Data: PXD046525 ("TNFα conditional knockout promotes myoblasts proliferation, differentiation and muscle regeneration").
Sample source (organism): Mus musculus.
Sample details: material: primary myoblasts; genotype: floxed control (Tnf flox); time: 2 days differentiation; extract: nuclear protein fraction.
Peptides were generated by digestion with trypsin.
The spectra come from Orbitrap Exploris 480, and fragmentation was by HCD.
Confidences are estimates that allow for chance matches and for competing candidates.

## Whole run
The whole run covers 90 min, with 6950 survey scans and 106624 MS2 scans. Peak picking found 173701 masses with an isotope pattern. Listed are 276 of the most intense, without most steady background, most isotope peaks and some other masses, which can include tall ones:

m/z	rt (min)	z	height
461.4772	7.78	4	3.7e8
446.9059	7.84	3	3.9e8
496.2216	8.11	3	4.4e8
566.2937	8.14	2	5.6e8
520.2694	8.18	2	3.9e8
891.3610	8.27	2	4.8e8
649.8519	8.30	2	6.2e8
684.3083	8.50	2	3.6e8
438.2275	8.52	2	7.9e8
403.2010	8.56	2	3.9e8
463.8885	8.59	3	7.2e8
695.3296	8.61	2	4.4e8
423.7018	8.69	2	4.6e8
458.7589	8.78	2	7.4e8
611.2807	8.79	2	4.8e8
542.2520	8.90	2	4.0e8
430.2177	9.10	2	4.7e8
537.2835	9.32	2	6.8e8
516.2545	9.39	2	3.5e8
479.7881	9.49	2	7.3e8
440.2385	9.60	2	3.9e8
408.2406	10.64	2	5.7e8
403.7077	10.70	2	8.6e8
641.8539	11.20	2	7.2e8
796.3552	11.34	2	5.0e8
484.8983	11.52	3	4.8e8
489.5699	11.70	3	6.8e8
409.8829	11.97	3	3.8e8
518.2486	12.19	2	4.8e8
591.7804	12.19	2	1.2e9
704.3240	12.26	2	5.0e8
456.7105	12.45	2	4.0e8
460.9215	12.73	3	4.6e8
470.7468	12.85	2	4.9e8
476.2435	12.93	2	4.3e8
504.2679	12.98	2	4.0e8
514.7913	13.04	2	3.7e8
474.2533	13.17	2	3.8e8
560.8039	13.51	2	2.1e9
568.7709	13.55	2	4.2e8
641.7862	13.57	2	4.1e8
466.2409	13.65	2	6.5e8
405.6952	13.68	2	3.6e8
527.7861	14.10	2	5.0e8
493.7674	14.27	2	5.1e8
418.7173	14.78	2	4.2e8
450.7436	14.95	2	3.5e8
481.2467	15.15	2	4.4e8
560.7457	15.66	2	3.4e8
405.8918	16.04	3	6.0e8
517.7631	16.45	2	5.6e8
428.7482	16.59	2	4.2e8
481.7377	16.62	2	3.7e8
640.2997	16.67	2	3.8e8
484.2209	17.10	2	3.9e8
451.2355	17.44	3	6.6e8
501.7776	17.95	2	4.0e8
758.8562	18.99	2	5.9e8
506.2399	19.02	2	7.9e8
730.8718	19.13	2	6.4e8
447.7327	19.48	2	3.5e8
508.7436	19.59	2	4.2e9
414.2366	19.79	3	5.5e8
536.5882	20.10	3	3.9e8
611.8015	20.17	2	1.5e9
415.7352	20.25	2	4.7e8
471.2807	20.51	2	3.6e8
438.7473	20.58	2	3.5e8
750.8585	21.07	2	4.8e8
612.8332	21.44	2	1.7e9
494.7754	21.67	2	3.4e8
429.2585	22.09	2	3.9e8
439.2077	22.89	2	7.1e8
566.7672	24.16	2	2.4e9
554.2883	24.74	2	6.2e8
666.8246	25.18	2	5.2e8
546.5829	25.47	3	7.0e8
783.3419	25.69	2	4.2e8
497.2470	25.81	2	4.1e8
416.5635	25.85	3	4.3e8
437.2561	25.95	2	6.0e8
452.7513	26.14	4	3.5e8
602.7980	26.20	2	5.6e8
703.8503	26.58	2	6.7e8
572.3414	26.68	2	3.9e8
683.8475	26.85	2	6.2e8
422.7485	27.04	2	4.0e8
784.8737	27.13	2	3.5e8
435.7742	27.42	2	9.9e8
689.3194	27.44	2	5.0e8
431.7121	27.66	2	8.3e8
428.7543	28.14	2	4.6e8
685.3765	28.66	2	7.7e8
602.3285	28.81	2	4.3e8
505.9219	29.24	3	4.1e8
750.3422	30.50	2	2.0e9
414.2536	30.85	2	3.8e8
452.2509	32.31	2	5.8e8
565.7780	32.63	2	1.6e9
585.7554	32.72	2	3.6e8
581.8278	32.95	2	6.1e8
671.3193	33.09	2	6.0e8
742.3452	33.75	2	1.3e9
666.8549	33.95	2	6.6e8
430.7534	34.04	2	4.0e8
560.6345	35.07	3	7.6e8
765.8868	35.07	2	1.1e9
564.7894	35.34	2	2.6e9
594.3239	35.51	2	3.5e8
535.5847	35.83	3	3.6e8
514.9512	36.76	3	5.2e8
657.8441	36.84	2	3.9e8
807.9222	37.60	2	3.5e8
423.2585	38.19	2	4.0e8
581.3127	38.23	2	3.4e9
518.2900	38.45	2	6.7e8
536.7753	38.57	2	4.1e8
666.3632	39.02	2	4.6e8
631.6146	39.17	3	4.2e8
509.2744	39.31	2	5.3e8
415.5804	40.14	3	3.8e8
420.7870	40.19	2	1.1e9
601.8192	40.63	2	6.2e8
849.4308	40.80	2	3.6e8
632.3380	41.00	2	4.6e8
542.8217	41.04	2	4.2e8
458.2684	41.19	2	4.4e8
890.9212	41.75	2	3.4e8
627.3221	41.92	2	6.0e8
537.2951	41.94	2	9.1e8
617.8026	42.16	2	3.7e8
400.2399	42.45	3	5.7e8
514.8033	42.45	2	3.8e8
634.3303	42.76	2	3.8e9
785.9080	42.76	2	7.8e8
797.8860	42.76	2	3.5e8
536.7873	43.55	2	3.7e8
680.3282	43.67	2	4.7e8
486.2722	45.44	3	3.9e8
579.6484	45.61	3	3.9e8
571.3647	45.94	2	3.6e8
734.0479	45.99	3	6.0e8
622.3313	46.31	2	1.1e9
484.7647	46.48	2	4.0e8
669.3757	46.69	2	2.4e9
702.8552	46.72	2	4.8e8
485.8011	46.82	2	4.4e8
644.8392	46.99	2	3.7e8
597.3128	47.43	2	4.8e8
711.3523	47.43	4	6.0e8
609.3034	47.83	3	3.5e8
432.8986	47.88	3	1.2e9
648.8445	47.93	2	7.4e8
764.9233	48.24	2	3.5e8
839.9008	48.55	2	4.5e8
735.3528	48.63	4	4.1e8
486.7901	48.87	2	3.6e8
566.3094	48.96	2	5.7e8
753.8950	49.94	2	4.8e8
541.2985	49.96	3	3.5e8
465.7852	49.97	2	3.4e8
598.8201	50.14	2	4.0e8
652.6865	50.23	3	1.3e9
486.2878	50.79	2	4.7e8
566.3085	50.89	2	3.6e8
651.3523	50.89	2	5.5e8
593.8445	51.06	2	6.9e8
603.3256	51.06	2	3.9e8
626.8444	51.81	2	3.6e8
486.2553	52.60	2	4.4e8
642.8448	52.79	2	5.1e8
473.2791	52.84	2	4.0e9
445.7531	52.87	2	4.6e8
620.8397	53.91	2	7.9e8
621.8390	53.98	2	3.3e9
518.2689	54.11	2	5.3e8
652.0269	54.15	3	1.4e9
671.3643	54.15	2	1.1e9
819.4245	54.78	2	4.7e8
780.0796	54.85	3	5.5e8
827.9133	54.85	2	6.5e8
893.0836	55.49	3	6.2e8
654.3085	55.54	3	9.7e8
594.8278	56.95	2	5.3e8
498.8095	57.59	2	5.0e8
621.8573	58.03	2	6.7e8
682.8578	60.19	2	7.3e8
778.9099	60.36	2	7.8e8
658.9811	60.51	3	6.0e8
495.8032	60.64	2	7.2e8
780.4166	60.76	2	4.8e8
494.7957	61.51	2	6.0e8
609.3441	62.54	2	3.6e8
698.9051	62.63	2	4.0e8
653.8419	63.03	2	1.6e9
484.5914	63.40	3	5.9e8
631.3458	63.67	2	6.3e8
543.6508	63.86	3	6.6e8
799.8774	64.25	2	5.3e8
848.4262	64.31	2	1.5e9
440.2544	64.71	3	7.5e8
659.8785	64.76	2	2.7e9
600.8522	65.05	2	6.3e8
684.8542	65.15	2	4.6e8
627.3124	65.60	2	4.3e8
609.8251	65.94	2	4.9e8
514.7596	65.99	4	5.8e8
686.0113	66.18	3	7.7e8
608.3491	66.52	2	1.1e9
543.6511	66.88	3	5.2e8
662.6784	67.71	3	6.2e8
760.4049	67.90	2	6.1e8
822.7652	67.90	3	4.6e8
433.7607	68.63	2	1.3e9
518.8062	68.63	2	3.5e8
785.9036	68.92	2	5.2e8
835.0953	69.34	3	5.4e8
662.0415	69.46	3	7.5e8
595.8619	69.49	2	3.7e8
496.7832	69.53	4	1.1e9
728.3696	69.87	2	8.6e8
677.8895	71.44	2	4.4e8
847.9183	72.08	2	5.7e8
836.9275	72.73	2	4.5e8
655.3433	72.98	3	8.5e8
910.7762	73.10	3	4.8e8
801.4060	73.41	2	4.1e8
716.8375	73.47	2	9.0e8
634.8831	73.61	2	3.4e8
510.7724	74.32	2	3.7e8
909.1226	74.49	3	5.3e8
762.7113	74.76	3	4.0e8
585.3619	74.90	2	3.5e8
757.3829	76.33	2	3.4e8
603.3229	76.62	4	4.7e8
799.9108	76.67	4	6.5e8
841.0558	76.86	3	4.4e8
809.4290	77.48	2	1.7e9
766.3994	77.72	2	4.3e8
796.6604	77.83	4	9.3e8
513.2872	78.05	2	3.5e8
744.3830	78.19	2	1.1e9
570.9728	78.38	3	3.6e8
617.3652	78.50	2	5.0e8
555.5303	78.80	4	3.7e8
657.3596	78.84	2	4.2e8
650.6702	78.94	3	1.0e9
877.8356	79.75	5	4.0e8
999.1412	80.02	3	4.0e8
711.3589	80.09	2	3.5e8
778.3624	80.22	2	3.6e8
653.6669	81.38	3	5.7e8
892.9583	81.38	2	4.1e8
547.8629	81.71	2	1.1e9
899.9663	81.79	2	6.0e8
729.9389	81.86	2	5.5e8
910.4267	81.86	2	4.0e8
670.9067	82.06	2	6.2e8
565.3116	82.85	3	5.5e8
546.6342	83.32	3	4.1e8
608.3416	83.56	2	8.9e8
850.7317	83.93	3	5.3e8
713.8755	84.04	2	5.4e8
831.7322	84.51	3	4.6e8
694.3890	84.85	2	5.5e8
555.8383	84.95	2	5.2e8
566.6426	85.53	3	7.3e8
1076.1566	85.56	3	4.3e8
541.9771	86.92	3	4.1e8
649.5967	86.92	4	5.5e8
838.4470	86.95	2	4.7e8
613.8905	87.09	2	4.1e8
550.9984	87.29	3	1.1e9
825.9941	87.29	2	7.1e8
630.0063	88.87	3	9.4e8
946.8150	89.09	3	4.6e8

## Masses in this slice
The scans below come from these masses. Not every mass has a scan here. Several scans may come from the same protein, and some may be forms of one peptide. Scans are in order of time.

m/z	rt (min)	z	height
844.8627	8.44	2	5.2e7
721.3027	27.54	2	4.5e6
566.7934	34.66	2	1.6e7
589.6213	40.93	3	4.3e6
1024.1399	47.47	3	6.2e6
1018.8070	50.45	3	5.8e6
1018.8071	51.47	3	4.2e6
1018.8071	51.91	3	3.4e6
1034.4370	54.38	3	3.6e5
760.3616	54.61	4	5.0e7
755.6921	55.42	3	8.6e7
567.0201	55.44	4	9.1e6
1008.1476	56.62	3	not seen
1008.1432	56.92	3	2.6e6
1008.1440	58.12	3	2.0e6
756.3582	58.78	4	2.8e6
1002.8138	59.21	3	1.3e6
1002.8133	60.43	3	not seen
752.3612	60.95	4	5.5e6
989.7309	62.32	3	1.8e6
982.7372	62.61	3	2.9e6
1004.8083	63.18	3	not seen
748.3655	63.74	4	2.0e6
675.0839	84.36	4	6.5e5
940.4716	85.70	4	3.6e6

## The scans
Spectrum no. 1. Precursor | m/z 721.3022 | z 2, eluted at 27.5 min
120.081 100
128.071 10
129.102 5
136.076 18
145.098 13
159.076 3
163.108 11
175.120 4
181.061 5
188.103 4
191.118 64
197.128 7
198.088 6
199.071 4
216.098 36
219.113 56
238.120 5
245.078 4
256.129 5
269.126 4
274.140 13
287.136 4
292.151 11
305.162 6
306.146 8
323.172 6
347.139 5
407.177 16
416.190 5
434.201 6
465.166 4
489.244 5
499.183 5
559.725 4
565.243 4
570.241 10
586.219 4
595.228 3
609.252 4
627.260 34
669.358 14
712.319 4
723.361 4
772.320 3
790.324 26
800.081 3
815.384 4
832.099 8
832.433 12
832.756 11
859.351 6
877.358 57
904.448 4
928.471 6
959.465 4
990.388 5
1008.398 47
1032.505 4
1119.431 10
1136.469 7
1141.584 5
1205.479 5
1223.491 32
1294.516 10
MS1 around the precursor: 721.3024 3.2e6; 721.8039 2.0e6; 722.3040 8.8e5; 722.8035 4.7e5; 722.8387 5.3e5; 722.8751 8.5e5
Peak labels: 1008.398 y8 | 1136.469 y9 +Q | 1223.491 y10 +S | 1294.516 y11 +A | 219.113 b2 +FA | 306.146 b3 +S | 434.201 b4 +Q | 129.102 y1-H2O | 990.388 y8-H2O | 1119.431 y9-NH3 | 559.725 y9-H2O 2+ | 1205.479 y10-H2O | 416.190 b4-H2O | 191.118 a2 | 159.076 internal AS | 188.103 internal SQ-CO | 198.088 internal SQ-H2O | 216.098 internal SQ | 245.078 internal DE | 269.126 internal ASQ-H2O | 287.136 internal ASQ | 499.183 internal YGYD | 120.081 Imm-F | 136.076 Imm-Y
Top hit: FASQM[Oxidation]SYGYDEK (confidence 0.60); alternatively something else (confidence 0.40)

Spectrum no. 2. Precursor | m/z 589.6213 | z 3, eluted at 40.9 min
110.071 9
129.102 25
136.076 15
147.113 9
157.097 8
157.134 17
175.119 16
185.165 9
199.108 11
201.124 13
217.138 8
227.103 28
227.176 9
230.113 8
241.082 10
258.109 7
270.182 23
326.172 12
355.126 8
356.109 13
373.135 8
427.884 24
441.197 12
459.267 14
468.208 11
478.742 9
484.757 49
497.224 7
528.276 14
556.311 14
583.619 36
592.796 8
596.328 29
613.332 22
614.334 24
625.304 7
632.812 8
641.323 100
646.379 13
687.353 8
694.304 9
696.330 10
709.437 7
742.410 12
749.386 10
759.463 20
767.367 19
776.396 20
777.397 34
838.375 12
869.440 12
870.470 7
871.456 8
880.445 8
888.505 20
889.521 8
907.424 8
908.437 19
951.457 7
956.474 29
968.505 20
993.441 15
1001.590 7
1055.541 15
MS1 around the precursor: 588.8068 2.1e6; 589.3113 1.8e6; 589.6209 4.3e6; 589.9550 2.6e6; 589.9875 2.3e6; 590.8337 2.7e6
Peak labels: 175.119 y1 +R | 459.267 y4 +NGL | 596.328 y5 +H | 869.440 y7 +C[Carbamidomethyl]I | 956.474 y8 +S | 478.742 y8 2+ | 1055.541 y9 +V | 528.276 y9 2+ | 592.796 y10 2+ +E | 641.323 y11 2+ +P | 258.109 b2 +QE | 373.135 b3 +D | 632.812 y11-NH3 2+ | 241.082 b2-NH3 | 355.126 b3-H2O | 356.109 b3-NH3 | 468.208 b4-H2O | 694.304 b6-H2O | 230.113 a2 | 583.619 precursor-H2O 3+ | 326.172 internal DIP | 110.071 Imm-H
Top hit: QEDIPEVSC[Carbamidomethyl]IHNGLR (confidence 0.99)

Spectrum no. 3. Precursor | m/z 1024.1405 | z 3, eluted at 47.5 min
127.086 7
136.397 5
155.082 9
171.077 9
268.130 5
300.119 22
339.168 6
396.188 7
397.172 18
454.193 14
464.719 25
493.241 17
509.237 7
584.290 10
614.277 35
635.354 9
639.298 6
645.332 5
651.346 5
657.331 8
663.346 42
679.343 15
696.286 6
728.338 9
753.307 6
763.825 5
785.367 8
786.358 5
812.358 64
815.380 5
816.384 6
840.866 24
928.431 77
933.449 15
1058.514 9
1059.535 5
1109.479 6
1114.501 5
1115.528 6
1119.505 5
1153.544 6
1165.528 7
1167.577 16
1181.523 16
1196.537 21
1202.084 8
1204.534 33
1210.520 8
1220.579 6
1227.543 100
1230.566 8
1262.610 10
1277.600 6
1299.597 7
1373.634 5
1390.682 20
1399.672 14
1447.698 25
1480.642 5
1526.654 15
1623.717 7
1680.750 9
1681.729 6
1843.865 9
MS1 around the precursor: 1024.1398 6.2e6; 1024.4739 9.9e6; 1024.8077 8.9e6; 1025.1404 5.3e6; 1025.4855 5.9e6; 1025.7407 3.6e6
Peak labels: 815.380 y9 | 928.431 y10 +P[Oxidation] | 464.719 y10 2+ | 1114.501 y12 +GE | 1227.543 y13 +P[Oxidation] | 614.277 y13 2+ | 1526.654 y16 +P[Oxidation]GE | 763.825 y16 2+ | 1623.717 y17 +P | 812.358 y17 2+ | 1680.750 y18 +G | 840.866 y18 2+ | 1119.505 y23 2+ | 1204.534 y25 2+ +P[Oxidation]G | 663.346 b8 | 1058.514 b12 | 1115.528 b13 +G | 1262.610 b14 +F | 1390.682 b15 +Q | 1447.698 b16 +G | 1843.865 b20 | 1210.520 y13-NH3 | 645.332 b8-H2O | 1373.634 b15-NH3 | 635.354 a8 | 127.086 internal GP-CO | 155.082 internal GP | 171.077 internal P[Oxidation]G | 268.130 internal P[Oxidation]GP | 300.119 internal P[Oxidation]GE | 339.168 internal PGAP[Oxidation] | 396.188 internal P[Oxidation]GPQ | 397.172 internal PP[Oxidation]GE | 493.241 internal P[Oxidation]GPPGA
Top hit: GLP[Oxidation]GPPGAP[Oxidation]GPQGFQGPP[Oxidation]GEP[Oxidation]GEP[Oxidation]GGSGPMGPR (confidence 0.20); alternatively GLPGPP[Oxidation]GAP[Oxidation]GPQGFQGPP[Oxidation]GEP[Oxidation]GEP[Oxidation]GGSGPMGPR (confidence 0.20); alternatively something else (confidence 0.60)

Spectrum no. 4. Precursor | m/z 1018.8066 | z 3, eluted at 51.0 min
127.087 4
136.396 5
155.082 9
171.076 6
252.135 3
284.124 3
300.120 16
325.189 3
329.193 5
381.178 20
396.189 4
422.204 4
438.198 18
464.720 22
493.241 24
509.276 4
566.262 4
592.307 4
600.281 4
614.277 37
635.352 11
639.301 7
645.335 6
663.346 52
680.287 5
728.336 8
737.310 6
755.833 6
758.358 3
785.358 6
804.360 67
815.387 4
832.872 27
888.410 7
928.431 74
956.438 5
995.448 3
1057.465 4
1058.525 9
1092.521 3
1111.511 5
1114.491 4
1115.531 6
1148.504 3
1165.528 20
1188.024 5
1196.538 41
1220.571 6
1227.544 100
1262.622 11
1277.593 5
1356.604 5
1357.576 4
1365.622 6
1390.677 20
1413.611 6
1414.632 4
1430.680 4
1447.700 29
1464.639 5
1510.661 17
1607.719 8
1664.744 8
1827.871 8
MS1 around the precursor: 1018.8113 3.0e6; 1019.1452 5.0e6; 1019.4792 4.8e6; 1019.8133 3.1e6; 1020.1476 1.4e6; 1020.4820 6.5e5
Peak labels: 329.193 y3 +GPR | 758.358 y8 | 815.387 y9 +G | 928.431 y10 +P[Oxidation] | 464.720 y10 2+ | 1057.465 y11 +E | 1114.491 y12 +G | 1227.544 y13 +P[Oxidation] | 614.277 y13 2+ | 1356.604 y14 +E | 1413.611 y15 +G | 1510.661 y16 +P | 755.833 y16 2+ | 1607.719 y17 +P | 804.360 y17 2+ | 1664.744 y18 +G | 832.872 y18 2+ | 1111.511 y23 2+ | 1196.538 y25 2+ +P[Oxidation]G | 1365.622 y29 2+ | 325.189 b4 | 592.307 b7 +PP[Oxidation]G | 663.346 b8 +A | 1058.525 b12 | 1262.622 b14 +GF | 1390.677 b15 +Q | 1447.700 b16 +G | 1827.871 b20 | 1188.024 y25-NH3 2+ | 645.335 b8-H2O | 1430.680 b16-NH3 | 635.352 a8 | 127.087 internal PG-CO | 155.082 internal PG | 171.076 internal P[Oxidation]G | 252.135 internal PGP | 284.124 internal PGE | 300.120 internal GEP[Oxidation] | 381.178 internal PPGE | 396.189 internal P[Oxidation]GPQ | 422.204 internal PGPP[Oxidation]G | 493.241 internal PGPP[Oxidation]GA | 600.281 internal P[Oxidation]GPQGF
Top hit: GLPGPP[Oxidation]GAP[Oxidation]GPQGFQGPPGEP[Oxidation]GEP[Oxidation]GGSGPMGPR (confidence 0.65); alternatively something else (confidence 0.35)

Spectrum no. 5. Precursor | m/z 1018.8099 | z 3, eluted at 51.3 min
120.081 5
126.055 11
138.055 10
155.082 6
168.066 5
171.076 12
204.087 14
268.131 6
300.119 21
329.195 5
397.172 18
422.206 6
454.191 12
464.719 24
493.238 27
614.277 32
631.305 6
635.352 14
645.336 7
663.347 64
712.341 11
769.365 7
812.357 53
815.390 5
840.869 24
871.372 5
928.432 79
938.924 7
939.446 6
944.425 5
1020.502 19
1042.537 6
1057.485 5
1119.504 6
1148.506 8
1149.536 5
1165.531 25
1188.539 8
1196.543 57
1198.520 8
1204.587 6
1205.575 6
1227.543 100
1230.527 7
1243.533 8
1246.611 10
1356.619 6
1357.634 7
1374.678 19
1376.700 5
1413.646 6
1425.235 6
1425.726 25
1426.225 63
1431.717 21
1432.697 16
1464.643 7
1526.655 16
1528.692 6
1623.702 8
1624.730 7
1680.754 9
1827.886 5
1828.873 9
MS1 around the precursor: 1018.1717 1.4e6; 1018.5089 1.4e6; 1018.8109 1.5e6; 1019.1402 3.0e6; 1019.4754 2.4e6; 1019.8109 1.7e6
Peak labels: 329.195 y3 +GPR | 815.390 y9 | 928.432 y10 +P[Oxidation] | 464.719 y10 2+ | 1057.485 y11 +E | 1227.543 y13 +P[Oxidation]G | 614.277 y13 2+ | 1526.655 y16 +P[Oxidation]GE | 1623.702 y17 +P | 812.357 y17 2+ | 1680.754 y18 +G | 840.869 y18 2+ | 1119.504 y23 2+ | 1196.543 y25 2+ +PG | 1357.634 y29 2+ | 663.347 b8 | 1042.537 b12 | 1246.611 b14 +GF | 1374.678 b15 +Q | 1431.717 b16 +G | 1827.886 b20 | 645.336 b8-H2O | 635.352 a8 | 155.082 internal GP | 171.076 internal P[Oxidation]G | 268.131 internal P[Oxidation]GP | 300.119 internal P[Oxidation]GE | 397.172 internal PP[Oxidation]GE | 422.206 internal P[Oxidation]GPPG | 120.081 Imm-F
Top hit: GLP[Oxidation]GPPGAPGPQGFQGPP[Oxidation]GEP[Oxidation]GEP[Oxidation]GGSGPMGPR (confidence 0.20); alternatively GLPGPP[Oxidation]GAPGPQGFQGPP[Oxidation]GEP[Oxidation]GEP[Oxidation]GGSGPMGPR (confidence 0.15); alternatively something else (confidence 0.65)

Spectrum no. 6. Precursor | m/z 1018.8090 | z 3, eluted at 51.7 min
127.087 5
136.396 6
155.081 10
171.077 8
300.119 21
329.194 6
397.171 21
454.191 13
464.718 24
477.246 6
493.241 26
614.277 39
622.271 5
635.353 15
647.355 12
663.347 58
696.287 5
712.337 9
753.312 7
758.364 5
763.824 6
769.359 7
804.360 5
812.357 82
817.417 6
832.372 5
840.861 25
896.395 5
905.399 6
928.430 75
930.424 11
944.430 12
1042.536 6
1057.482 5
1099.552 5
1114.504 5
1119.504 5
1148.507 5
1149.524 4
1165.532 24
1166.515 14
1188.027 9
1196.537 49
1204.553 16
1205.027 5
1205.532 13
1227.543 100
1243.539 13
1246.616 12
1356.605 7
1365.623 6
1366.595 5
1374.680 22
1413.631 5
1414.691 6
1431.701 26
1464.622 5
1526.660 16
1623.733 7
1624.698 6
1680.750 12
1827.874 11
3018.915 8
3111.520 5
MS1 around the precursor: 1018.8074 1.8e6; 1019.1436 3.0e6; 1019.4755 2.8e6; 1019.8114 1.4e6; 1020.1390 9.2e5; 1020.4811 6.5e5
Peak labels: 329.194 y3 +GPR | 758.364 y8 | 928.430 y10 +P[Oxidation]G | 464.718 y10 2+ | 1057.482 y11 +E | 1114.504 y12 +G | 1227.543 y13 +P[Oxidation] | 614.277 y13 2+ | 1356.605 y14 +E | 1413.631 y15 +G | 1526.660 y16 +P[Oxidation] | 763.824 y16 2+ | 1623.733 y17 +P | 812.357 y17 2+ | 1680.750 y18 +G | 840.861 y18 2+ | 1119.504 y23 2+ | 1196.537 y25 2+ +PG | 1365.623 y29 2+ | 663.347 b8 | 817.417 b10 +PG | 1042.536 b12 +PQ | 1099.552 b13 +G | 1246.616 b14 +F | 1374.680 b15 +Q | 1431.701 b16 +G | 1827.874 b20 | 896.395 y19-NH3 2+ | 1188.027 y25-NH3 2+ | 1414.691 b16-NH3 | 635.353 a8 | 127.087 internal PG-CO | 155.081 internal PG | 171.077 internal P[Oxidation]G | 300.119 internal P[Oxidation]GE | 397.171 internal PP[Oxidation]GE | 493.241 internal PGPP[Oxidation]GA
Top hit: GLPGPP[Oxidation]GAPGPQGFQGPP[Oxidation]GEP[Oxidation]GEP[Oxidation]GGSGPMGPR (confidence 0.45); alternatively GLP[Oxidation]GPPGAPGPQGFQGPP[Oxidation]GEP[Oxidation]GEP[Oxidation]GGSGPMGPR (confidence 0.20); alternatively something else (confidence 0.35)

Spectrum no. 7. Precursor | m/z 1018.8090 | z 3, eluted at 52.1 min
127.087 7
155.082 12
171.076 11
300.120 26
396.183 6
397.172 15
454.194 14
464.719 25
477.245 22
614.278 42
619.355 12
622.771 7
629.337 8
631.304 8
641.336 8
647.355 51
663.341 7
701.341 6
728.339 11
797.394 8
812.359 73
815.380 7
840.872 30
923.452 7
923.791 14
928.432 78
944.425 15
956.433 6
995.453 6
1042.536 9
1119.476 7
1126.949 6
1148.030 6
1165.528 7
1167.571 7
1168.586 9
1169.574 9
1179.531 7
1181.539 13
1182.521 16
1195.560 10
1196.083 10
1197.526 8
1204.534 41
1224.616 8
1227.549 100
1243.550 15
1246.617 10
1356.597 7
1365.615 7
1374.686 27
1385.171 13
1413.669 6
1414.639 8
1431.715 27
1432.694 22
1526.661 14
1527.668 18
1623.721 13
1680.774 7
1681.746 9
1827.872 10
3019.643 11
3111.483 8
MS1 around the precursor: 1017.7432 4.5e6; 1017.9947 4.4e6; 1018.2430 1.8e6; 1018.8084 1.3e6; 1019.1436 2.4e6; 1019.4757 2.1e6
Peak labels: 701.341 y7 | 815.380 y9 +GG | 928.432 y10 +P[Oxidation] | 464.719 y10 2+ | 1227.549 y13 +P[Oxidation]GE | 614.278 y13 2+ | 1356.597 y14 +E | 1526.661 y16 +P[Oxidation]G | 1623.721 y17 +P | 812.359 y17 2+ | 840.872 y18 2+ +G | 1148.030 y24 2+ | 1204.534 y25 2+ +P[Oxidation] | 1365.615 y29 2+ | 647.355 b8 | 1042.536 b12 | 1246.617 b14 +GF | 1374.686 b15 +Q | 1431.715 b16 +G | 1827.872 b20 | 629.337 b8-H2O | 619.355 a8 | 127.087 internal PG-CO | 155.082 internal PG | 171.076 internal P[Oxidation]G | 300.120 internal P[Oxidation]GE | 397.172 internal PP[Oxidation]GE | 477.245 internal PGPPGA | 1527.668 y16 M+1
Top hit: GLPGPPGAP[Oxidation]GPQGFQGPP[Oxidation]GEP[Oxidation]GEP[Oxidation]GGSGPMGPR (confidence 0.35); alternatively something else (confidence 0.65)

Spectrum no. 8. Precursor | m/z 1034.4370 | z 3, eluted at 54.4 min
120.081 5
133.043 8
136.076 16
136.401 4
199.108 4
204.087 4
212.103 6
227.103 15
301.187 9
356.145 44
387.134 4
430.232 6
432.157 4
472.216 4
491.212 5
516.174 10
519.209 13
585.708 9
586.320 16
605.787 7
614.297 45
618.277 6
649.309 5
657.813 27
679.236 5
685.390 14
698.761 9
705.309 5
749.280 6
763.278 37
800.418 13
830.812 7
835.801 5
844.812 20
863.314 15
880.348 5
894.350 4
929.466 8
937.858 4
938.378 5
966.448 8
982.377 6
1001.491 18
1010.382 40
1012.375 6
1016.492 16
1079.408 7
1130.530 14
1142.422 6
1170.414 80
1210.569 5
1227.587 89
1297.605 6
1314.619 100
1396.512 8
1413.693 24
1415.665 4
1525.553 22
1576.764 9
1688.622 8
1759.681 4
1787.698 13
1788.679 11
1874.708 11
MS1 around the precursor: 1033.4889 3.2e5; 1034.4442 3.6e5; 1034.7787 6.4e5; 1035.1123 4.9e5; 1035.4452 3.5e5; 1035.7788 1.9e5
Peak labels: 301.187 y3 +GPK | 430.232 y4 +E | 586.320 y6 +GV | 685.390 y7 +V | 800.418 y8 +D | 929.466 y9 +E | 1016.492 y10 +S | 1130.530 y11 +N | 1227.587 y12 +P | 614.297 y12 2+ | 1314.619 y13 +S | 657.813 y13 2+ | 1413.693 y14 +V | 1576.764 y15 +Y | 966.448 y18 2+ +PEE | 472.216 b4 | 863.314 b7 +C[Carbamidomethyl]C[Carbamidomethyl]A | 432.157 b7 2+ | 1010.382 b8 +F | 1170.414 b9 +C[Carbamidomethyl] | 585.708 b9 2+ | 1396.512 b11 +PE | 698.761 b11 2+ | 1525.553 b12 +E | 763.278 b12 2+ | 1688.622 b13 +Y | 844.812 b13 2+ | 1787.698 b14 +V | 894.350 b14 2+ | 1874.708 b15 +S | 937.858 b15 2+ | 1210.569 y12-NH3 | 605.787 y12-NH3 2+ | 1297.605 y13-NH3 | 835.801 b13-H2O 2+ | 1142.422 a9 | 1759.681 a14 | 199.108 internal PE-CO | 212.103 internal PN | 227.103 internal PE | 356.145 internal PEE | 387.134 internal C[Carbamidomethyl]PE | 516.174 internal C[Carbamidomethyl]PEE | 519.209 internal PEEY | 618.277 internal PEEYV | 705.309 internal PEEYVS | 120.081 Imm-F | 133.043 Imm-C(cam) | 136.076 Imm-Y
Top hit: REGEC[Carbamidomethyl]C[Carbamidomethyl]AFC[Carbamidomethyl]PEEYVSPNSEDVGVEGPK (confidence 0.99)

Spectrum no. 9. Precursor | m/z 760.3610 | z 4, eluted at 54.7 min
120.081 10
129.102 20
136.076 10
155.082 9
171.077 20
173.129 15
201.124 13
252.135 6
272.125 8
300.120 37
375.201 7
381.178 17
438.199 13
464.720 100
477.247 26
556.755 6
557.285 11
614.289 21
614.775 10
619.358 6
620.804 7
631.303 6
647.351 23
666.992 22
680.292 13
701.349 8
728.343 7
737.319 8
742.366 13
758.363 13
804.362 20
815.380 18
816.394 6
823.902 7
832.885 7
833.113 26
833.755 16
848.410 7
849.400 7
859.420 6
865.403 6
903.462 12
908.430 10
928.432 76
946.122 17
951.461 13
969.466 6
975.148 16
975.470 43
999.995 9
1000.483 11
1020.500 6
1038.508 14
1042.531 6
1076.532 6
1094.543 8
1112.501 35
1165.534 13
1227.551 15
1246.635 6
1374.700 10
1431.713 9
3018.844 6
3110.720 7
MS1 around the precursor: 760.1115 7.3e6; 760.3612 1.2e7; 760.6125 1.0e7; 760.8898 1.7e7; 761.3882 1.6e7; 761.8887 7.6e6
Peak labels: 557.285 y5 | 701.349 y7 +SG | 758.363 y8 +G | 815.380 y9 +G | 928.432 y10 +P[Oxidation] | 464.720 y10 2+ | 1227.551 y13 +P[Oxidation]GE | 804.362 y17 2+ | 832.885 y18 2+ +G | 647.351 b8 | 1042.531 b12 | 1246.635 b14 +GF | 1374.700 b15 +Q | 1431.713 b16 +G | 619.358 a8 | 252.135 internal PGP | 300.120 internal GEP[Oxidation] | 381.178 internal PPGE | 477.247 internal PGPPGA | 120.081 Imm-F
Top hit: GLPGPPGAP[Oxidation]GPQGFQGPPGEP[Oxidation]GEP[Oxidation]GGSGPMGPR (confidence 0.30); alternatively something else (confidence 0.70)

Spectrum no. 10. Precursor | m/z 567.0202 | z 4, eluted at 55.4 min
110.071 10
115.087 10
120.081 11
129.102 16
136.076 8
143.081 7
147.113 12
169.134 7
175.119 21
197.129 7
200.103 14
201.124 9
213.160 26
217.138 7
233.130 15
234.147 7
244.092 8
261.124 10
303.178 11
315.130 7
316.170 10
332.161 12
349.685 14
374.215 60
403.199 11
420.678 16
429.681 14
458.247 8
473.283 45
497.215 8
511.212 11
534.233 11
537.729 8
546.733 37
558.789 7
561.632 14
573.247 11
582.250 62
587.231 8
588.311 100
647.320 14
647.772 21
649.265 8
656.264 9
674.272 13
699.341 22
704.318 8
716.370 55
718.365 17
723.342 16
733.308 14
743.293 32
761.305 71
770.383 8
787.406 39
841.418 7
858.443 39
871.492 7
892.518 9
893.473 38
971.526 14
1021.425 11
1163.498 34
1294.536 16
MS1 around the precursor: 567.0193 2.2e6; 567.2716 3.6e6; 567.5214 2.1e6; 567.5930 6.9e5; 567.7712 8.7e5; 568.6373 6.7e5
Peak labels: 175.119 y1 +R | 303.178 y2 +Q | 374.215 y3 +A | 473.283 y4 +V | 588.311 y5 +D | 716.370 y6 +Q | 787.406 y7 +A | 858.443 y8 +A | 971.526 y9 +L | 674.272 b6 | 761.305 b7 +S | 429.681 b8 2+ +P | 1021.425 b9 +Y | 511.212 b9 2+ | 546.733 b10 2+ +A | 1163.498 b11 +A | 582.250 b11 2+ | 1294.536 b12 +M | 647.772 b12 2+ | 704.318 b13 2+ +L | 699.341 y6-NH3 | 349.685 y6-H2O 2+ | 770.383 y7-NH3 | 841.418 y8-NH3 | 656.264 b6-H2O | 743.293 b7-H2O | 420.678 b8-H2O 2+ | 537.729 b10-H2O 2+ | 573.247 b11-H2O 2+ | 733.308 a7 | 115.087 internal AA-CO | 143.081 internal AA | 200.103 internal AQ | 233.130 internal PY-CO | 244.092 internal QD | 261.124 internal PY | 315.130 internal AQD | 316.170 internal AML | 332.161 internal PYA | 403.199 internal PYAA | 647.320 internal PYAAML | 136.076 Imm-Y
Top hit: ADRDESSPYAAMLAAQDVAQR (confidence 0.99)

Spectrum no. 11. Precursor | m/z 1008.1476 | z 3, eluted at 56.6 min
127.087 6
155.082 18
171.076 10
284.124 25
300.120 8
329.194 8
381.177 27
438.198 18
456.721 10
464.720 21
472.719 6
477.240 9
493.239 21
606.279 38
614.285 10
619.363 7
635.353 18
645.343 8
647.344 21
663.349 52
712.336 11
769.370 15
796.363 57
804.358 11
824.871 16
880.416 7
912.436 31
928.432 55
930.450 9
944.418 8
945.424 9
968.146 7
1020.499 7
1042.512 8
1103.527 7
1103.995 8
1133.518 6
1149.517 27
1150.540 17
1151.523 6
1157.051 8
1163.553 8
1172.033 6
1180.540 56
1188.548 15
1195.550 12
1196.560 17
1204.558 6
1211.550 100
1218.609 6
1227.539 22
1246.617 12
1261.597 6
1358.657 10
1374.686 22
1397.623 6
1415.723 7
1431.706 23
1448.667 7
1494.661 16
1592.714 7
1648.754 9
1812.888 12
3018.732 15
Peak labels: 329.194 y3 +GPR | 928.432 y10 | 464.720 y10 2+ | 1211.550 y13 +PGE | 606.279 y13 2+ | 1397.623 y15 +GE | 1494.661 y16 +P | 796.363 y17 2+ +P | 1648.754 y18 +G | 824.871 y18 2+ | 1180.540 y25 2+ | 663.349 b8 | 1246.617 b14 | 1374.686 b15 +Q | 1431.706 b16 +G | 1172.033 y25-NH3 2+ | 645.343 b8-H2O | 635.353 a8 | 127.087 internal GP-CO | 155.082 internal GP | 171.076 internal P[Oxidation]G | 284.124 internal PGE | 300.120 internal GEP[Oxidation] | 381.177 internal PPGE | 438.198 internal PGEPG | 493.239 internal P[Oxidation]GPPGA
Top hit: GLP[Oxidation]GPPGAPGPQGFQGPPGEPGEP[Oxidation]GGSGPMGPR (confidence 0.15); alternatively GLPGPP[Oxidation]GAPGPQGFQGPPGEPGEP[Oxidation]GGSGPMGPR (confidence 0.15); alternatively something else (confidence 0.70)

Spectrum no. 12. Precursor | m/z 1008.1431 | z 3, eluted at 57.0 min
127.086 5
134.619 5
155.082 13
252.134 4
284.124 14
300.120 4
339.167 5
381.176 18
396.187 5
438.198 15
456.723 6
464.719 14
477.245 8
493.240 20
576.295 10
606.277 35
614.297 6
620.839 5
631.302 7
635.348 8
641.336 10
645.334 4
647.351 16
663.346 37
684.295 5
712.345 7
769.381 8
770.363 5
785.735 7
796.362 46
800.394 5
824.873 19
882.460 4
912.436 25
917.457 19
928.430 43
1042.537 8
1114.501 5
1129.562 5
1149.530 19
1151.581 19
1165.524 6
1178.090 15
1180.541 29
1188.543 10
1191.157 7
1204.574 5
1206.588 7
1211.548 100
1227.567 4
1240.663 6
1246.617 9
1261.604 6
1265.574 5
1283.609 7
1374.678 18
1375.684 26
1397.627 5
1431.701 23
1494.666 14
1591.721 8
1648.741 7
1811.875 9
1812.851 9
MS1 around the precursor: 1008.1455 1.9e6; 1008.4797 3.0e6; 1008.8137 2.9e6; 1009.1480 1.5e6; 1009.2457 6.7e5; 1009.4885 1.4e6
Peak labels: 928.430 y10 | 464.719 y10 2+ | 1114.501 y12 +GE | 1211.548 y13 +P | 606.277 y13 2+ | 1494.666 y16 +PGE | 1591.721 y17 +P | 796.362 y17 2+ | 1648.741 y18 +G | 824.873 y18 2+ | 1180.541 y25 2+ | 663.346 b8 | 1042.537 b12 | 1246.617 b14 +GF | 1374.678 b15 +Q | 1431.701 b16 +G | 1811.875 b20 | 645.334 b8-H2O | 635.348 a8 | 127.086 internal GP-CO | 155.082 internal GP | 252.134 internal GPP | 284.124 internal PGE | 300.120 internal GEP[Oxidation] | 381.176 internal PPGE | 438.198 internal PGEPG | 477.245 internal PPGAPG | 493.240 internal P[Oxidation]GPPGA | 1375.684 b15 M+1
Top hit: GLP[Oxidation]GPPGAPGPQGFQGPPGEPGEP[Oxidation]GGSGPMGPR (confidence 0.20); alternatively GLPGPP[Oxidation]GAPGPQGFQGPPGEPGEP[Oxidation]GGSGPMGPR (confidence 0.20); alternatively something else (confidence 0.60)

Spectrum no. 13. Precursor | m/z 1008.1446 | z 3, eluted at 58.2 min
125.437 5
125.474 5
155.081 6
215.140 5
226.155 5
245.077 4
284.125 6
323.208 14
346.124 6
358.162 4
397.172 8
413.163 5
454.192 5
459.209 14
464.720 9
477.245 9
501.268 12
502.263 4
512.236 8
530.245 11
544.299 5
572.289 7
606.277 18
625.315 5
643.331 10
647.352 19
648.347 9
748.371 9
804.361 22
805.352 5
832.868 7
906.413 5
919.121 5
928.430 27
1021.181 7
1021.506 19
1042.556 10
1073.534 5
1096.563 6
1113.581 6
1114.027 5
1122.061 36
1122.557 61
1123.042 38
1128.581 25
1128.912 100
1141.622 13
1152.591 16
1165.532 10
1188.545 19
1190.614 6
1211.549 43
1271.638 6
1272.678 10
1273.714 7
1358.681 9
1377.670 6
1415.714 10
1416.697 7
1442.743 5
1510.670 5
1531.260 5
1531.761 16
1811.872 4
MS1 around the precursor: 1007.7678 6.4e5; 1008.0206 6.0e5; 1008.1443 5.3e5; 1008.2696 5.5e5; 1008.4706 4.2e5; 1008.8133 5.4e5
Peak labels: 928.430 y10 | 464.720 y10 2+ | 1211.549 y13 +PGE | 606.277 y13 2+ | 1510.670 y16 +P[Oxidation]GE | 804.361 y17 2+ +P | 832.868 y18 2+ +G | 1188.545 y25 2+ | 647.352 b8 | 1358.681 b15 | 1415.714 b16 +G | 1811.872 b20 | 284.125 internal GEP | 397.172 internal PP[Oxidation]GE | 454.192 internal P[Oxidation]GEPG | 477.245 internal PGPPGA
Top hit: GLPGPPGAPGPQGFQGPP[Oxidation]GEPGEP[Oxidation]GGSGPMGPR (confidence 0.30); alternatively something else (confidence 0.70)

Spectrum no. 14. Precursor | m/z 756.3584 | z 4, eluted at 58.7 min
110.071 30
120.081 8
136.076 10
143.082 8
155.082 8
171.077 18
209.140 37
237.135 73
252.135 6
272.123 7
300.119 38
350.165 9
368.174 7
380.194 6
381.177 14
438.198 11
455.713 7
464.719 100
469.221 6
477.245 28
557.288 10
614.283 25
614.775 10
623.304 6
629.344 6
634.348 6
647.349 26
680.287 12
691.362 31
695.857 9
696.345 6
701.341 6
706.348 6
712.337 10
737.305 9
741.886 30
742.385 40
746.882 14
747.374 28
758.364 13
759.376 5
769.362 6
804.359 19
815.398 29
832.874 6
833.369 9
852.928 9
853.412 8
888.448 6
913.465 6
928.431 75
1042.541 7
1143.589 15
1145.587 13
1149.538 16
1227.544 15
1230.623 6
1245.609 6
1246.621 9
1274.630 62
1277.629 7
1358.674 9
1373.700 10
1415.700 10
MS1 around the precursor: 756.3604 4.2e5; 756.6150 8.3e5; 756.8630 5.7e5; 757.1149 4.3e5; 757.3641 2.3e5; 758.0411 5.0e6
Peak labels: 557.288 y5 | 701.341 y7 +SG | 758.364 y8 +G | 928.431 y10 +P[Oxidation]G | 464.719 y10 2+ | 1227.544 y13 +P[Oxidation]GE | 614.283 y13 2+ | 804.359 y17 2+ | 832.874 y18 2+ +G | 647.349 b8 | 1230.623 b14 | 1358.674 b15 +Q | 1415.700 b16 +G | 455.713 y10-H2O 2+ | 629.344 b8-H2O | 252.135 internal PGP | 300.119 internal GEP[Oxidation] | 380.194 internal PGPQ | 381.177 internal PPGE | 477.245 internal PGPPGA | 120.081 Imm-F | 833.369 y18 2+ M+1
Top hit: GLPGPPGAPGPQGFQGPPGEP[Oxidation]GEP[Oxidation]GGSGPMGPR (confidence 0.40); alternatively something else (confidence 0.60)

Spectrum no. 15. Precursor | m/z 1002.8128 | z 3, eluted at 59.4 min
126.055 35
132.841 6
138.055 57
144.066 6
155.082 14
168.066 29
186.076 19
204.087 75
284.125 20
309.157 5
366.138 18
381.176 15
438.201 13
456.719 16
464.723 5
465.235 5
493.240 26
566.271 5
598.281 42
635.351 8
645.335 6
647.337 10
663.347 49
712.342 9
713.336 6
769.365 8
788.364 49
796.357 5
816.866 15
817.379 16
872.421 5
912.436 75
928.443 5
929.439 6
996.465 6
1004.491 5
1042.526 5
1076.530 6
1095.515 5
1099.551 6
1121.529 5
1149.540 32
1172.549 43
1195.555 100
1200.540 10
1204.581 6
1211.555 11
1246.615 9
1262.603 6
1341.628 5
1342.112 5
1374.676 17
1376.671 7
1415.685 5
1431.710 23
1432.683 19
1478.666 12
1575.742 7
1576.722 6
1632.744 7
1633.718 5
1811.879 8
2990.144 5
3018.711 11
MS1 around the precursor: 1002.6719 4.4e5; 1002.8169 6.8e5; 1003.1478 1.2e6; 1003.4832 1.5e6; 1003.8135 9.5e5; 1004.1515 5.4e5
Peak labels: 912.436 y10 | 456.719 y10 2+ | 1195.555 y13 +PGE | 598.281 y13 2+ | 1478.666 y16 +PGE | 1575.742 y17 +P | 788.364 y17 2+ | 1632.744 y18 +G | 816.866 y18 2+ | 1095.515 y23 2+ | 1172.549 y25 2+ +PG | 1341.628 y29 2+ | 663.347 b8 | 1042.526 b12 | 1099.551 b13 +G | 1246.615 b14 +F | 1374.676 b15 +Q | 1431.710 b16 +G | 1811.879 b20 | 645.335 b8-H2O | 635.351 a8 | 155.082 internal PG | 284.125 internal PGE | 309.157 internal GPPG | 381.176 internal PPGE | 438.201 internal PGEPG | 493.240 internal PGPP[Oxidation]GA
Top hit: GLPGPP[Oxidation]GAPGPQGFQGPPGEPGEPGGSGPMGPR (confidence 0.25); alternatively GLP[Oxidation]GPPGAPGPQGFQGPPGEPGEPGGSGPMGPR (confidence 0.10); alternatively something else (confidence 0.65)

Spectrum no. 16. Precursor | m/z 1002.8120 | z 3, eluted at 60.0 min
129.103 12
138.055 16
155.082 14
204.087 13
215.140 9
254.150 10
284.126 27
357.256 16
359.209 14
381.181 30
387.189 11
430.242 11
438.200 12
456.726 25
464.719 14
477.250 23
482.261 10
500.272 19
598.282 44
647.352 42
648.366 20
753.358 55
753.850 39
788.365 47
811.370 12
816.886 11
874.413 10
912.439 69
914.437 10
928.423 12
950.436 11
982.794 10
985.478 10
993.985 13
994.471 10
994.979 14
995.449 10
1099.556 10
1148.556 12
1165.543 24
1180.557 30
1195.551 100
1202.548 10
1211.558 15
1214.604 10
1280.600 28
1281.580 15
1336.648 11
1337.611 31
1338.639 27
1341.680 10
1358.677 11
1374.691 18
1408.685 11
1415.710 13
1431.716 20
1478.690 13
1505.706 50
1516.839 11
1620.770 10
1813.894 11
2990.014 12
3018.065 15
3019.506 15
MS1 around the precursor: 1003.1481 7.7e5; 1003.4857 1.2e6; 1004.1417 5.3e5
Peak labels: 912.439 y10 | 456.726 y10 2+ | 1195.551 y13 +PGE | 598.282 y13 2+ | 1478.690 y16 +PGE | 788.365 y17 2+ +P | 816.886 y18 2+ +G | 1180.557 y25 2+ | 647.352 b8 | 1099.556 b13 | 1374.691 b15 +FQ | 1431.716 b16 +G | 284.126 internal PGE | 381.181 internal PPGE | 438.200 internal PGEPG | 477.250 internal PGPPGA
Top hit: GLPGPPGAP[Oxidation]GPQGFQGPPGEPGEPGGSGPMGPR (confidence 0.35); alternatively something else (confidence 0.65)

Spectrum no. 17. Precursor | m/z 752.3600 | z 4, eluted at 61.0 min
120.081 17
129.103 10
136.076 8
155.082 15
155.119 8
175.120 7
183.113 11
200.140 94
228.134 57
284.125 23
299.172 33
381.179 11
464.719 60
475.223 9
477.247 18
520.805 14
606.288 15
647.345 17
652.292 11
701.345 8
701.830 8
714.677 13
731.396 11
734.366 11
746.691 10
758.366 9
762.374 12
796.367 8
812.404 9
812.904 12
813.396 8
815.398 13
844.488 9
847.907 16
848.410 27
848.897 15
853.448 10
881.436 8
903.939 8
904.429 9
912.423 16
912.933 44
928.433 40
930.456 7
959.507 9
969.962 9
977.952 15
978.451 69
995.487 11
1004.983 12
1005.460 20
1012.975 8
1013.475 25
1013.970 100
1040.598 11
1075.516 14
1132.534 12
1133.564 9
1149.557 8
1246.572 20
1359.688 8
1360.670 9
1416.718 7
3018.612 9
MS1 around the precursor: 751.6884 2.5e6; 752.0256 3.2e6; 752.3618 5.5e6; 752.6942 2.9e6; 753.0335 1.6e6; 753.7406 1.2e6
Peak labels: 175.120 y1 +R | 701.345 y7 | 758.366 y8 +G | 815.398 y9 +G | 928.433 y10 +P[Oxidation] | 464.719 y10 2+ | 606.288 y13 2+ +PGE | 796.367 y17 2+ | 647.345 b8 | 120.081 Imm-F
Top hit: GLPGPPGAPGPQGFQGPPGEPGEP[Oxidation]GGSGPMGPR (confidence 0.40); alternatively something else (confidence 0.60)

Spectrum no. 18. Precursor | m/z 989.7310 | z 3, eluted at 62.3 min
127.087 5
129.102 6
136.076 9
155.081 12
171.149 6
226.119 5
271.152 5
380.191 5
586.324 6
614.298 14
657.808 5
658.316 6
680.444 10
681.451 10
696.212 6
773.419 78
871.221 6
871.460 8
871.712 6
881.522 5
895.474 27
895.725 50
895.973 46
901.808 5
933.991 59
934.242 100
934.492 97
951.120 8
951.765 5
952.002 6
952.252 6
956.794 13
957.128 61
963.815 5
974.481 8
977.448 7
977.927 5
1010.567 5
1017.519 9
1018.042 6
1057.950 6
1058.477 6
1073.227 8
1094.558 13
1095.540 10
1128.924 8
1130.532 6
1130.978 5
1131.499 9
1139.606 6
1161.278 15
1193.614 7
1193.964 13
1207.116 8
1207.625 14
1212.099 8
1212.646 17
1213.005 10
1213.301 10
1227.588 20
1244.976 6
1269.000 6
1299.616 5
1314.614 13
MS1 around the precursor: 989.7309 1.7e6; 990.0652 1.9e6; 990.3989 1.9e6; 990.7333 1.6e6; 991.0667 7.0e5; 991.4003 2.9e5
Peak labels: 586.324 y6 | 1130.532 y11 | 1227.588 y12 +P | 614.298 y12 2+ | 1314.614 y13 +S | 657.808 y13 2+ | 977.448 y18 2+ | 1130.978 y20 2+ +FC[Carbamidomethyl] | 129.102 y1-H2O | 136.076 Imm-Y
Top hit: EGEC[Carbamidomethyl]C[Carbamidomethyl]AFC[Carbamidomethyl]PEEYVSPNSEDVGVEGPK and a sodium ion in place of a proton (+21.982 Da), position not fixed by the fragments (confidence 0.40); alternatively something else (confidence 0.60)

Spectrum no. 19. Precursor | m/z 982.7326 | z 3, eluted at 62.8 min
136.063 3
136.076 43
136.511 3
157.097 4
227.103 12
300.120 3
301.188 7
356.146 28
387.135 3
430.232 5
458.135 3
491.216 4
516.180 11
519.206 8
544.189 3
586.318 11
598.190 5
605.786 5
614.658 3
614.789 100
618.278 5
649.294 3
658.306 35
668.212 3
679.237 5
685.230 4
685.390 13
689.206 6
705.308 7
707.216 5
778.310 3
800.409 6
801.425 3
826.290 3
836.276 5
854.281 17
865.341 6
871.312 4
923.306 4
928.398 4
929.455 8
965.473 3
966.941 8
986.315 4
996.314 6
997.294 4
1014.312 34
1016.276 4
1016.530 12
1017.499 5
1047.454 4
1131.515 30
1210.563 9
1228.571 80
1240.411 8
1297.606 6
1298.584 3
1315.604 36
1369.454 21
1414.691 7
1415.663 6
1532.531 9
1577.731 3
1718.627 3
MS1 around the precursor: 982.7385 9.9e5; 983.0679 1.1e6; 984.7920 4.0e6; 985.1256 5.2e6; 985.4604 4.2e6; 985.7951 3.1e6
Against scan 8, the neutral mass is about 155.11 Da lighter. Shared peaks include scan 8's y3, y4, y6, y7, y8 and y9.
Peak labels: 301.188 y3 +GPK | 430.232 y4 +E | 586.318 y6 +GV | 685.390 y7 +V | 800.409 y8 +D | 929.455 y9 +E | 1131.515 y11 +N[Deamidated]S | 1228.571 y12 +P | 614.789 y12 2+ | 1315.604 y13 +S | 658.306 y13 2+ | 1577.731 y15 +YV | 966.941 y18 2+ +PEE | 707.216 b6 | 854.281 b7 +F | 1014.312 b8 +C[Carbamidomethyl] | 1240.411 b10 +PE | 1369.454 b11 +E | 1532.531 b12 +Y | 1718.627 b14 +VS | 1210.563 y12-H2O | 605.786 y12-H2O 2+ | 1297.606 y13-H2O | 1298.584 y13-NH3 | 649.294 y13-H2O 2+ | 458.135 b4-H2O | 689.206 b6-H2O | 836.276 b7-H2O | 996.314 b8-H2O | 826.290 a7 | 986.315 a8 | 157.097 internal VG | 227.103 internal PE | 300.120 internal SPN[Deamidated] | 356.146 internal PEE | 387.135 internal C[Carbamidomethyl]PE | 516.180 internal C[Carbamidomethyl]PEE | 519.206 internal PEEY | 544.189 internal PN[Deamidated]SED | 618.278 internal PEEYV | 705.308 internal PEEYVS | 136.076 Imm-Y
Top hit: EGEC[Carbamidomethyl]C[Carbamidomethyl]AFC[Carbamidomethyl]PEEYVSPN[Deamidated]SEDVGVEGPK (confidence 0.98)

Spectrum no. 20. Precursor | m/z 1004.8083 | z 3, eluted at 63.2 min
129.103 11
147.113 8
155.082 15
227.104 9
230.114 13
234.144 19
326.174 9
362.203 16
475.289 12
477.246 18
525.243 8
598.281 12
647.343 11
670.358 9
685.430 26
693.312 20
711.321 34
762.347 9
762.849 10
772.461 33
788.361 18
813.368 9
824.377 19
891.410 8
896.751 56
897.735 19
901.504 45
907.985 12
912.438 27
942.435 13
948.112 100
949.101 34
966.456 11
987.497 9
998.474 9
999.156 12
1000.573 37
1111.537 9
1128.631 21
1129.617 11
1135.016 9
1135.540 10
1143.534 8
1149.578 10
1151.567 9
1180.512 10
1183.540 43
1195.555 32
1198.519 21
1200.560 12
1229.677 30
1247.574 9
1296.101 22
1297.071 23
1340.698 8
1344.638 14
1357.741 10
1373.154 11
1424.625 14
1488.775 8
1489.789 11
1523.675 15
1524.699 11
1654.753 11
Peak labels: 912.438 y10 | 1195.555 y13 +PGE | 598.281 y13 2+ | 1654.753 y18 | 1135.016 y24 2+ | 1183.540 y25 2+ +P | 1247.574 y27 2+ +GA | 1296.101 y28 2+ +P | 1344.638 y29 2+ +P | 1373.154 y30 2+ +G | 948.112 y31 3+ +P | 647.343 b8 | 693.312 y15-H2O 2+ | 1340.698 b15-H2O | 999.156 precursor-NH3 3+
Top hit: GLPGPPGAPGPQGFQGPPGEPGEPGGSGPMGPR and a sodium ion in place of a proton (+21.982 Da), position not fixed by the fragments (confidence 0.40); alternatively something else (confidence 0.60)

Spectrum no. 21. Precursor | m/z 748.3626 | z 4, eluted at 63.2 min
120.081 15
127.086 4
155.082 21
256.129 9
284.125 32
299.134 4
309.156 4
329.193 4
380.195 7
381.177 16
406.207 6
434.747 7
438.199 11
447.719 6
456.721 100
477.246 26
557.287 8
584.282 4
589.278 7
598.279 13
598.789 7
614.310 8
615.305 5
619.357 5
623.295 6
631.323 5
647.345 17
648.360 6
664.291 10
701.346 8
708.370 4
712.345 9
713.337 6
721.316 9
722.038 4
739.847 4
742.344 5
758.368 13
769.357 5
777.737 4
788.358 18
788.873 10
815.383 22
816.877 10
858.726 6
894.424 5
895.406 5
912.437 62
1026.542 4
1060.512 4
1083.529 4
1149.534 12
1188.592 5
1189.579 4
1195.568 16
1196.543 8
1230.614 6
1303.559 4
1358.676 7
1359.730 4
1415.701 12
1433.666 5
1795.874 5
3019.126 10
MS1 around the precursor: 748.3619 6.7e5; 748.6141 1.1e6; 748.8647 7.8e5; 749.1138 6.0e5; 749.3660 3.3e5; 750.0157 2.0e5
Peak labels: 329.193 y3 +GPR | 557.287 y5 +PM | 614.310 y6 +G | 701.346 y7 +S | 758.368 y8 +G | 815.383 y9 +G | 912.437 y10 +P | 456.721 y10 2+ | 1195.568 y13 +PGE | 598.279 y13 2+ | 739.847 y16 2+ +PGE | 788.358 y17 2+ +P | 816.877 y18 2+ +G | 647.345 b8 | 1026.542 b12 | 1230.614 b14 +GF | 1358.676 b15 +Q | 1415.701 b16 +G | 1795.874 b20 | 894.424 y10-H2O | 895.406 y10-NH3 | 447.719 y10-H2O 2+ | 589.278 y13-H2O 2+ | 619.357 a8 | 127.086 internal PG-CO | 155.082 internal PG | 284.125 internal PGE | 299.134 internal PGGS | 309.156 internal GPPG | 380.195 internal PGPQ | 381.177 internal PPGE | 406.207 internal PGPPG | 438.199 internal PGEPG | 477.246 internal PGPPGA | 584.282 internal PGPQGF | 120.081 Imm-F
Top hit: GLPGPPGAPGPQGFQGPPGEPGEPGGSGPMGPR (confidence 0.90)

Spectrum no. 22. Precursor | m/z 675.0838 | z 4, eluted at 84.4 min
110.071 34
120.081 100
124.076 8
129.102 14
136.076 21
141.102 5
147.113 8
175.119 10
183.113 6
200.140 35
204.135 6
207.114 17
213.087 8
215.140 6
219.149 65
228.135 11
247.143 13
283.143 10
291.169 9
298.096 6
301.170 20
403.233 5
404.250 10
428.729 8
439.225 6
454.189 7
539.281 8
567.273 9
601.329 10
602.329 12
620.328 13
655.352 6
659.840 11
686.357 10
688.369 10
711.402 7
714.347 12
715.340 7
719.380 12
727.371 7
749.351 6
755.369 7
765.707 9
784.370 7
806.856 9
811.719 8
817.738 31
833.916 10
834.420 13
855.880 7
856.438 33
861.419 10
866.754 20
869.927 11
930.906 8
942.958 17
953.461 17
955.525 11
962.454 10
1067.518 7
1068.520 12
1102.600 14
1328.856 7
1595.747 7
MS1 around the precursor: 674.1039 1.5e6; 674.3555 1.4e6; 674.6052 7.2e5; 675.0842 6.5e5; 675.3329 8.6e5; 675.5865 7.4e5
Peak labels: 147.113 y1 +K | 204.135 y2 +G | 291.169 y3 +S | 404.250 y4 +L | 620.328 y6 +TD | 719.380 y7 +V | 856.438 y8 +H | 428.729 y8 2+ | 955.525 y9 +V | 1102.600 y10 +F | 602.329 y11 2+ +T | 659.840 y12 2+ +D | 833.916 y15 2+ +SFN | 942.958 y17 2+ +FA | 765.707 y20 3+ +C[Carbamidomethyl]HI | 817.738 y22 3+ +GV | 866.754 y23 3+ +F | 247.143 b2 +VF | 403.233 b4 +GV | 1595.747 b14 | 129.102 y1-H2O | 219.149 a2 | 298.096 internal C[Carbamidomethyl]H | 454.189 internal GVC[Carbamidomethyl]H | 110.071 Imm-H | 120.081 Imm-F | 834.420 y15 2+ M+1
Top hit: VFGVC[Carbamidomethyl]HIFASFNDTFVHVTDLSGK (confidence 0.99)

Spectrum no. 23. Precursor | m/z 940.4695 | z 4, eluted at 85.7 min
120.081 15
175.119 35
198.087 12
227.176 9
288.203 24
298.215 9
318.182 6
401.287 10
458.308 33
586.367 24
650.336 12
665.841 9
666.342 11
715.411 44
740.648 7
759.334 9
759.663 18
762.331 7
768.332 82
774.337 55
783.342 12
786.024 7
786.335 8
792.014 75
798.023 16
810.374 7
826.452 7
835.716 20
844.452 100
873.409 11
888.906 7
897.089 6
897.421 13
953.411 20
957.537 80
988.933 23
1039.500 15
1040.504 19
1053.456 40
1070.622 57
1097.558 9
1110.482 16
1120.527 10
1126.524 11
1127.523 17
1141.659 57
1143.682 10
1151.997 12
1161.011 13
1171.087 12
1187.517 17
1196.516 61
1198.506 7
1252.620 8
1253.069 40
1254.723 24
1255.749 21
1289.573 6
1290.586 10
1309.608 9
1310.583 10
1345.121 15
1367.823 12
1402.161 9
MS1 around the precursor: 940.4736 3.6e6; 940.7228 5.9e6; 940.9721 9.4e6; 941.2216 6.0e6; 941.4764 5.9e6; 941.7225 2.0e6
Peak labels: 175.119 y1 +R | 288.203 y2 +I | 401.287 y3 +L | 458.308 y4 +G | 586.367 y5 +Q | 715.411 y6 +E | 844.452 y7 +E | 957.537 y8 +L | 1070.622 y9 +L | 1141.659 y10 +A | 1254.723 y11 +L | 1367.823 y12 +I | 888.906 b16 2+ | 953.411 b17 2+ +E | 988.933 b18 2+ +A | 1053.456 b19 2+ +E | 1110.482 b20 2+ +N | 740.648 b20 3+ | 1161.011 b21 2+ +T | 774.337 b21 3+ | 1196.516 b22 2+ +A | 798.023 b22 3+ | 1253.069 b23 2+ +I | 835.716 b23 3+ | 1309.608 b24 2+ +L | 873.409 b24 3+ | 1345.121 b25 2+ +A | 897.089 b25 3+ | 826.452 y7-H2O | 1151.997 b21-H2O 2+ | 1187.517 b22-H2O 2+ | 227.176 internal IL | 298.215 internal AIL | 897.421 b25 3+ M+1
Top hit: SAHLC[Carbamidomethyl]QPEGIHIC[Carbamidomethyl]DGTEAENTAILALLEEQGLIR (confidence 0.99)

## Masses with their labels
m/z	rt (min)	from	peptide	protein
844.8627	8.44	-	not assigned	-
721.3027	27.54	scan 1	FASQM[Oxidation]SYGYDEK (uncertain)	Col1a1, if the peptide is right
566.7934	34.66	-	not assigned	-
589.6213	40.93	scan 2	QEDIPEVSC[Carbamidomethyl]IHNGLR	Col1a1
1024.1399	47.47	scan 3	GLP[Oxidation]GPPGAP[Oxidation]GPQGFQGPP[Oxidation]GEP[Oxidation]GEP[Oxidation]GGSGPMGPR (only a guess)	Col1a1, if the peptide is right
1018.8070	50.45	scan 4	GLPGPP[Oxidation]GAP[Oxidation]GPQGFQGPPGEP[Oxidation]GEP[Oxidation]GGSGPMGPR (uncertain)	Col1a1, if the peptide is right
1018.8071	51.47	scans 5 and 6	GLPGPP[Oxidation]GAPGPQGFQGPP[Oxidation]GEP[Oxidation]GEP[Oxidation]GGSGPMGPR (only a guess)	Col1a1, if the peptide is right
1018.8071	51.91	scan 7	GLPGPPGAP[Oxidation]GPQGFQGPP[Oxidation]GEP[Oxidation]GEP[Oxidation]GGSGPMGPR (only a guess)	Col1a1, if the peptide is right
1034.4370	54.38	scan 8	REGEC[Carbamidomethyl]C[Carbamidomethyl]AFC[Carbamidomethyl]PEEYVSPNSEDVGVEGPK	Col1a1
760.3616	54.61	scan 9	GLPGPPGAP[Oxidation]GPQGFQGPPGEP[Oxidation]GEP[Oxidation]GGSGPMGPR (only a guess)	Col1a1, if the peptide is right
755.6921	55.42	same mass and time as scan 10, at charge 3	ADRDESSPYAAMLAAQDVAQR	Rps14
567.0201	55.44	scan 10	ADRDESSPYAAMLAAQDVAQR	Rps14
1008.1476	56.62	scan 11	GLP[Oxidation]GPPGAPGPQGFQGPPGEPGEP[Oxidation]GGSGPMGPR (only a guess)	Col1a1, if the peptide is right
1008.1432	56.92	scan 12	GLP[Oxidation]GPPGAPGPQGFQGPPGEPGEP[Oxidation]GGSGPMGPR (only a guess)	Col1a1, if the peptide is right
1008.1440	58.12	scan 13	GLPGPPGAPGPQGFQGPP[Oxidation]GEPGEP[Oxidation]GGSGPMGPR (only a guess)	Col1a1, if the peptide is right
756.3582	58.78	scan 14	GLPGPPGAPGPQGFQGPPGEP[Oxidation]GEP[Oxidation]GGSGPMGPR (only a guess)	Col1a1, if the peptide is right
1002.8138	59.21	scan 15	GLPGPP[Oxidation]GAPGPQGFQGPPGEPGEPGGSGPMGPR (only a guess)	Col1a1, if the peptide is right
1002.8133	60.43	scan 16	GLPGPPGAP[Oxidation]GPQGFQGPPGEPGEPGGSGPMGPR (only a guess)	Col1a1, if the peptide is right
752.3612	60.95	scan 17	GLPGPPGAPGPQGFQGPPGEPGEP[Oxidation]GGSGPMGPR (only a guess)	Col1a1, if the peptide is right
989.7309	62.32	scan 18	EGEC[Carbamidomethyl]C[Carbamidomethyl]AFC[Carbamidomethyl]PEEYVSPNSEDVGVEGPK, carrying a sodium ion in place of a proton (+21.982 Da) at an undetermined site (only a guess)	Col1a1, if the peptide is right
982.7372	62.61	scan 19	EGEC[Carbamidomethyl]C[Carbamidomethyl]AFC[Carbamidomethyl]PEEYVSPN[Deamidated]SEDVGVEGPK	Col1a1
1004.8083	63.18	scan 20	GLPGPPGAPGPQGFQGPPGEPGEPGGSGPMGPR with a sodium ion in place of a proton (+21.982 Da); the site is not settled (only a guess)	Col1a1, if the peptide is right
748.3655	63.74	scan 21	GLPGPPGAPGPQGFQGPPGEPGEPGGSGPMGPR	Col1a1
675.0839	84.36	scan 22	VFGVC[Carbamidomethyl]HIFASFNDTFVHVTDLSGK	Rps14
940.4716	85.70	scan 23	SAHLC[Carbamidomethyl]QPEGIHIC[Carbamidomethyl]DGTEAENTAILALLEEQGLIR	Pck2

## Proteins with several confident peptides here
- Scans 2, 8, 19 and 21: 4 peptides of Collagen alpha-1(I) chain (Col1a1, P11087). These scans cover residues 23-37, 78-104 and 177-209 of its 1453 residues. Scans 1, 3, 4, 5, 6, 7, 9, 11, 12, 13, 14, 15, 16, 17, 18 and 20 may belong here too.
- Scans 10 and 22: 2 peptides of Small ribosomal subunit protein uS11 (Rps14, P62264). These scans cover residues 27-50 and 64-84 of its 151 residues.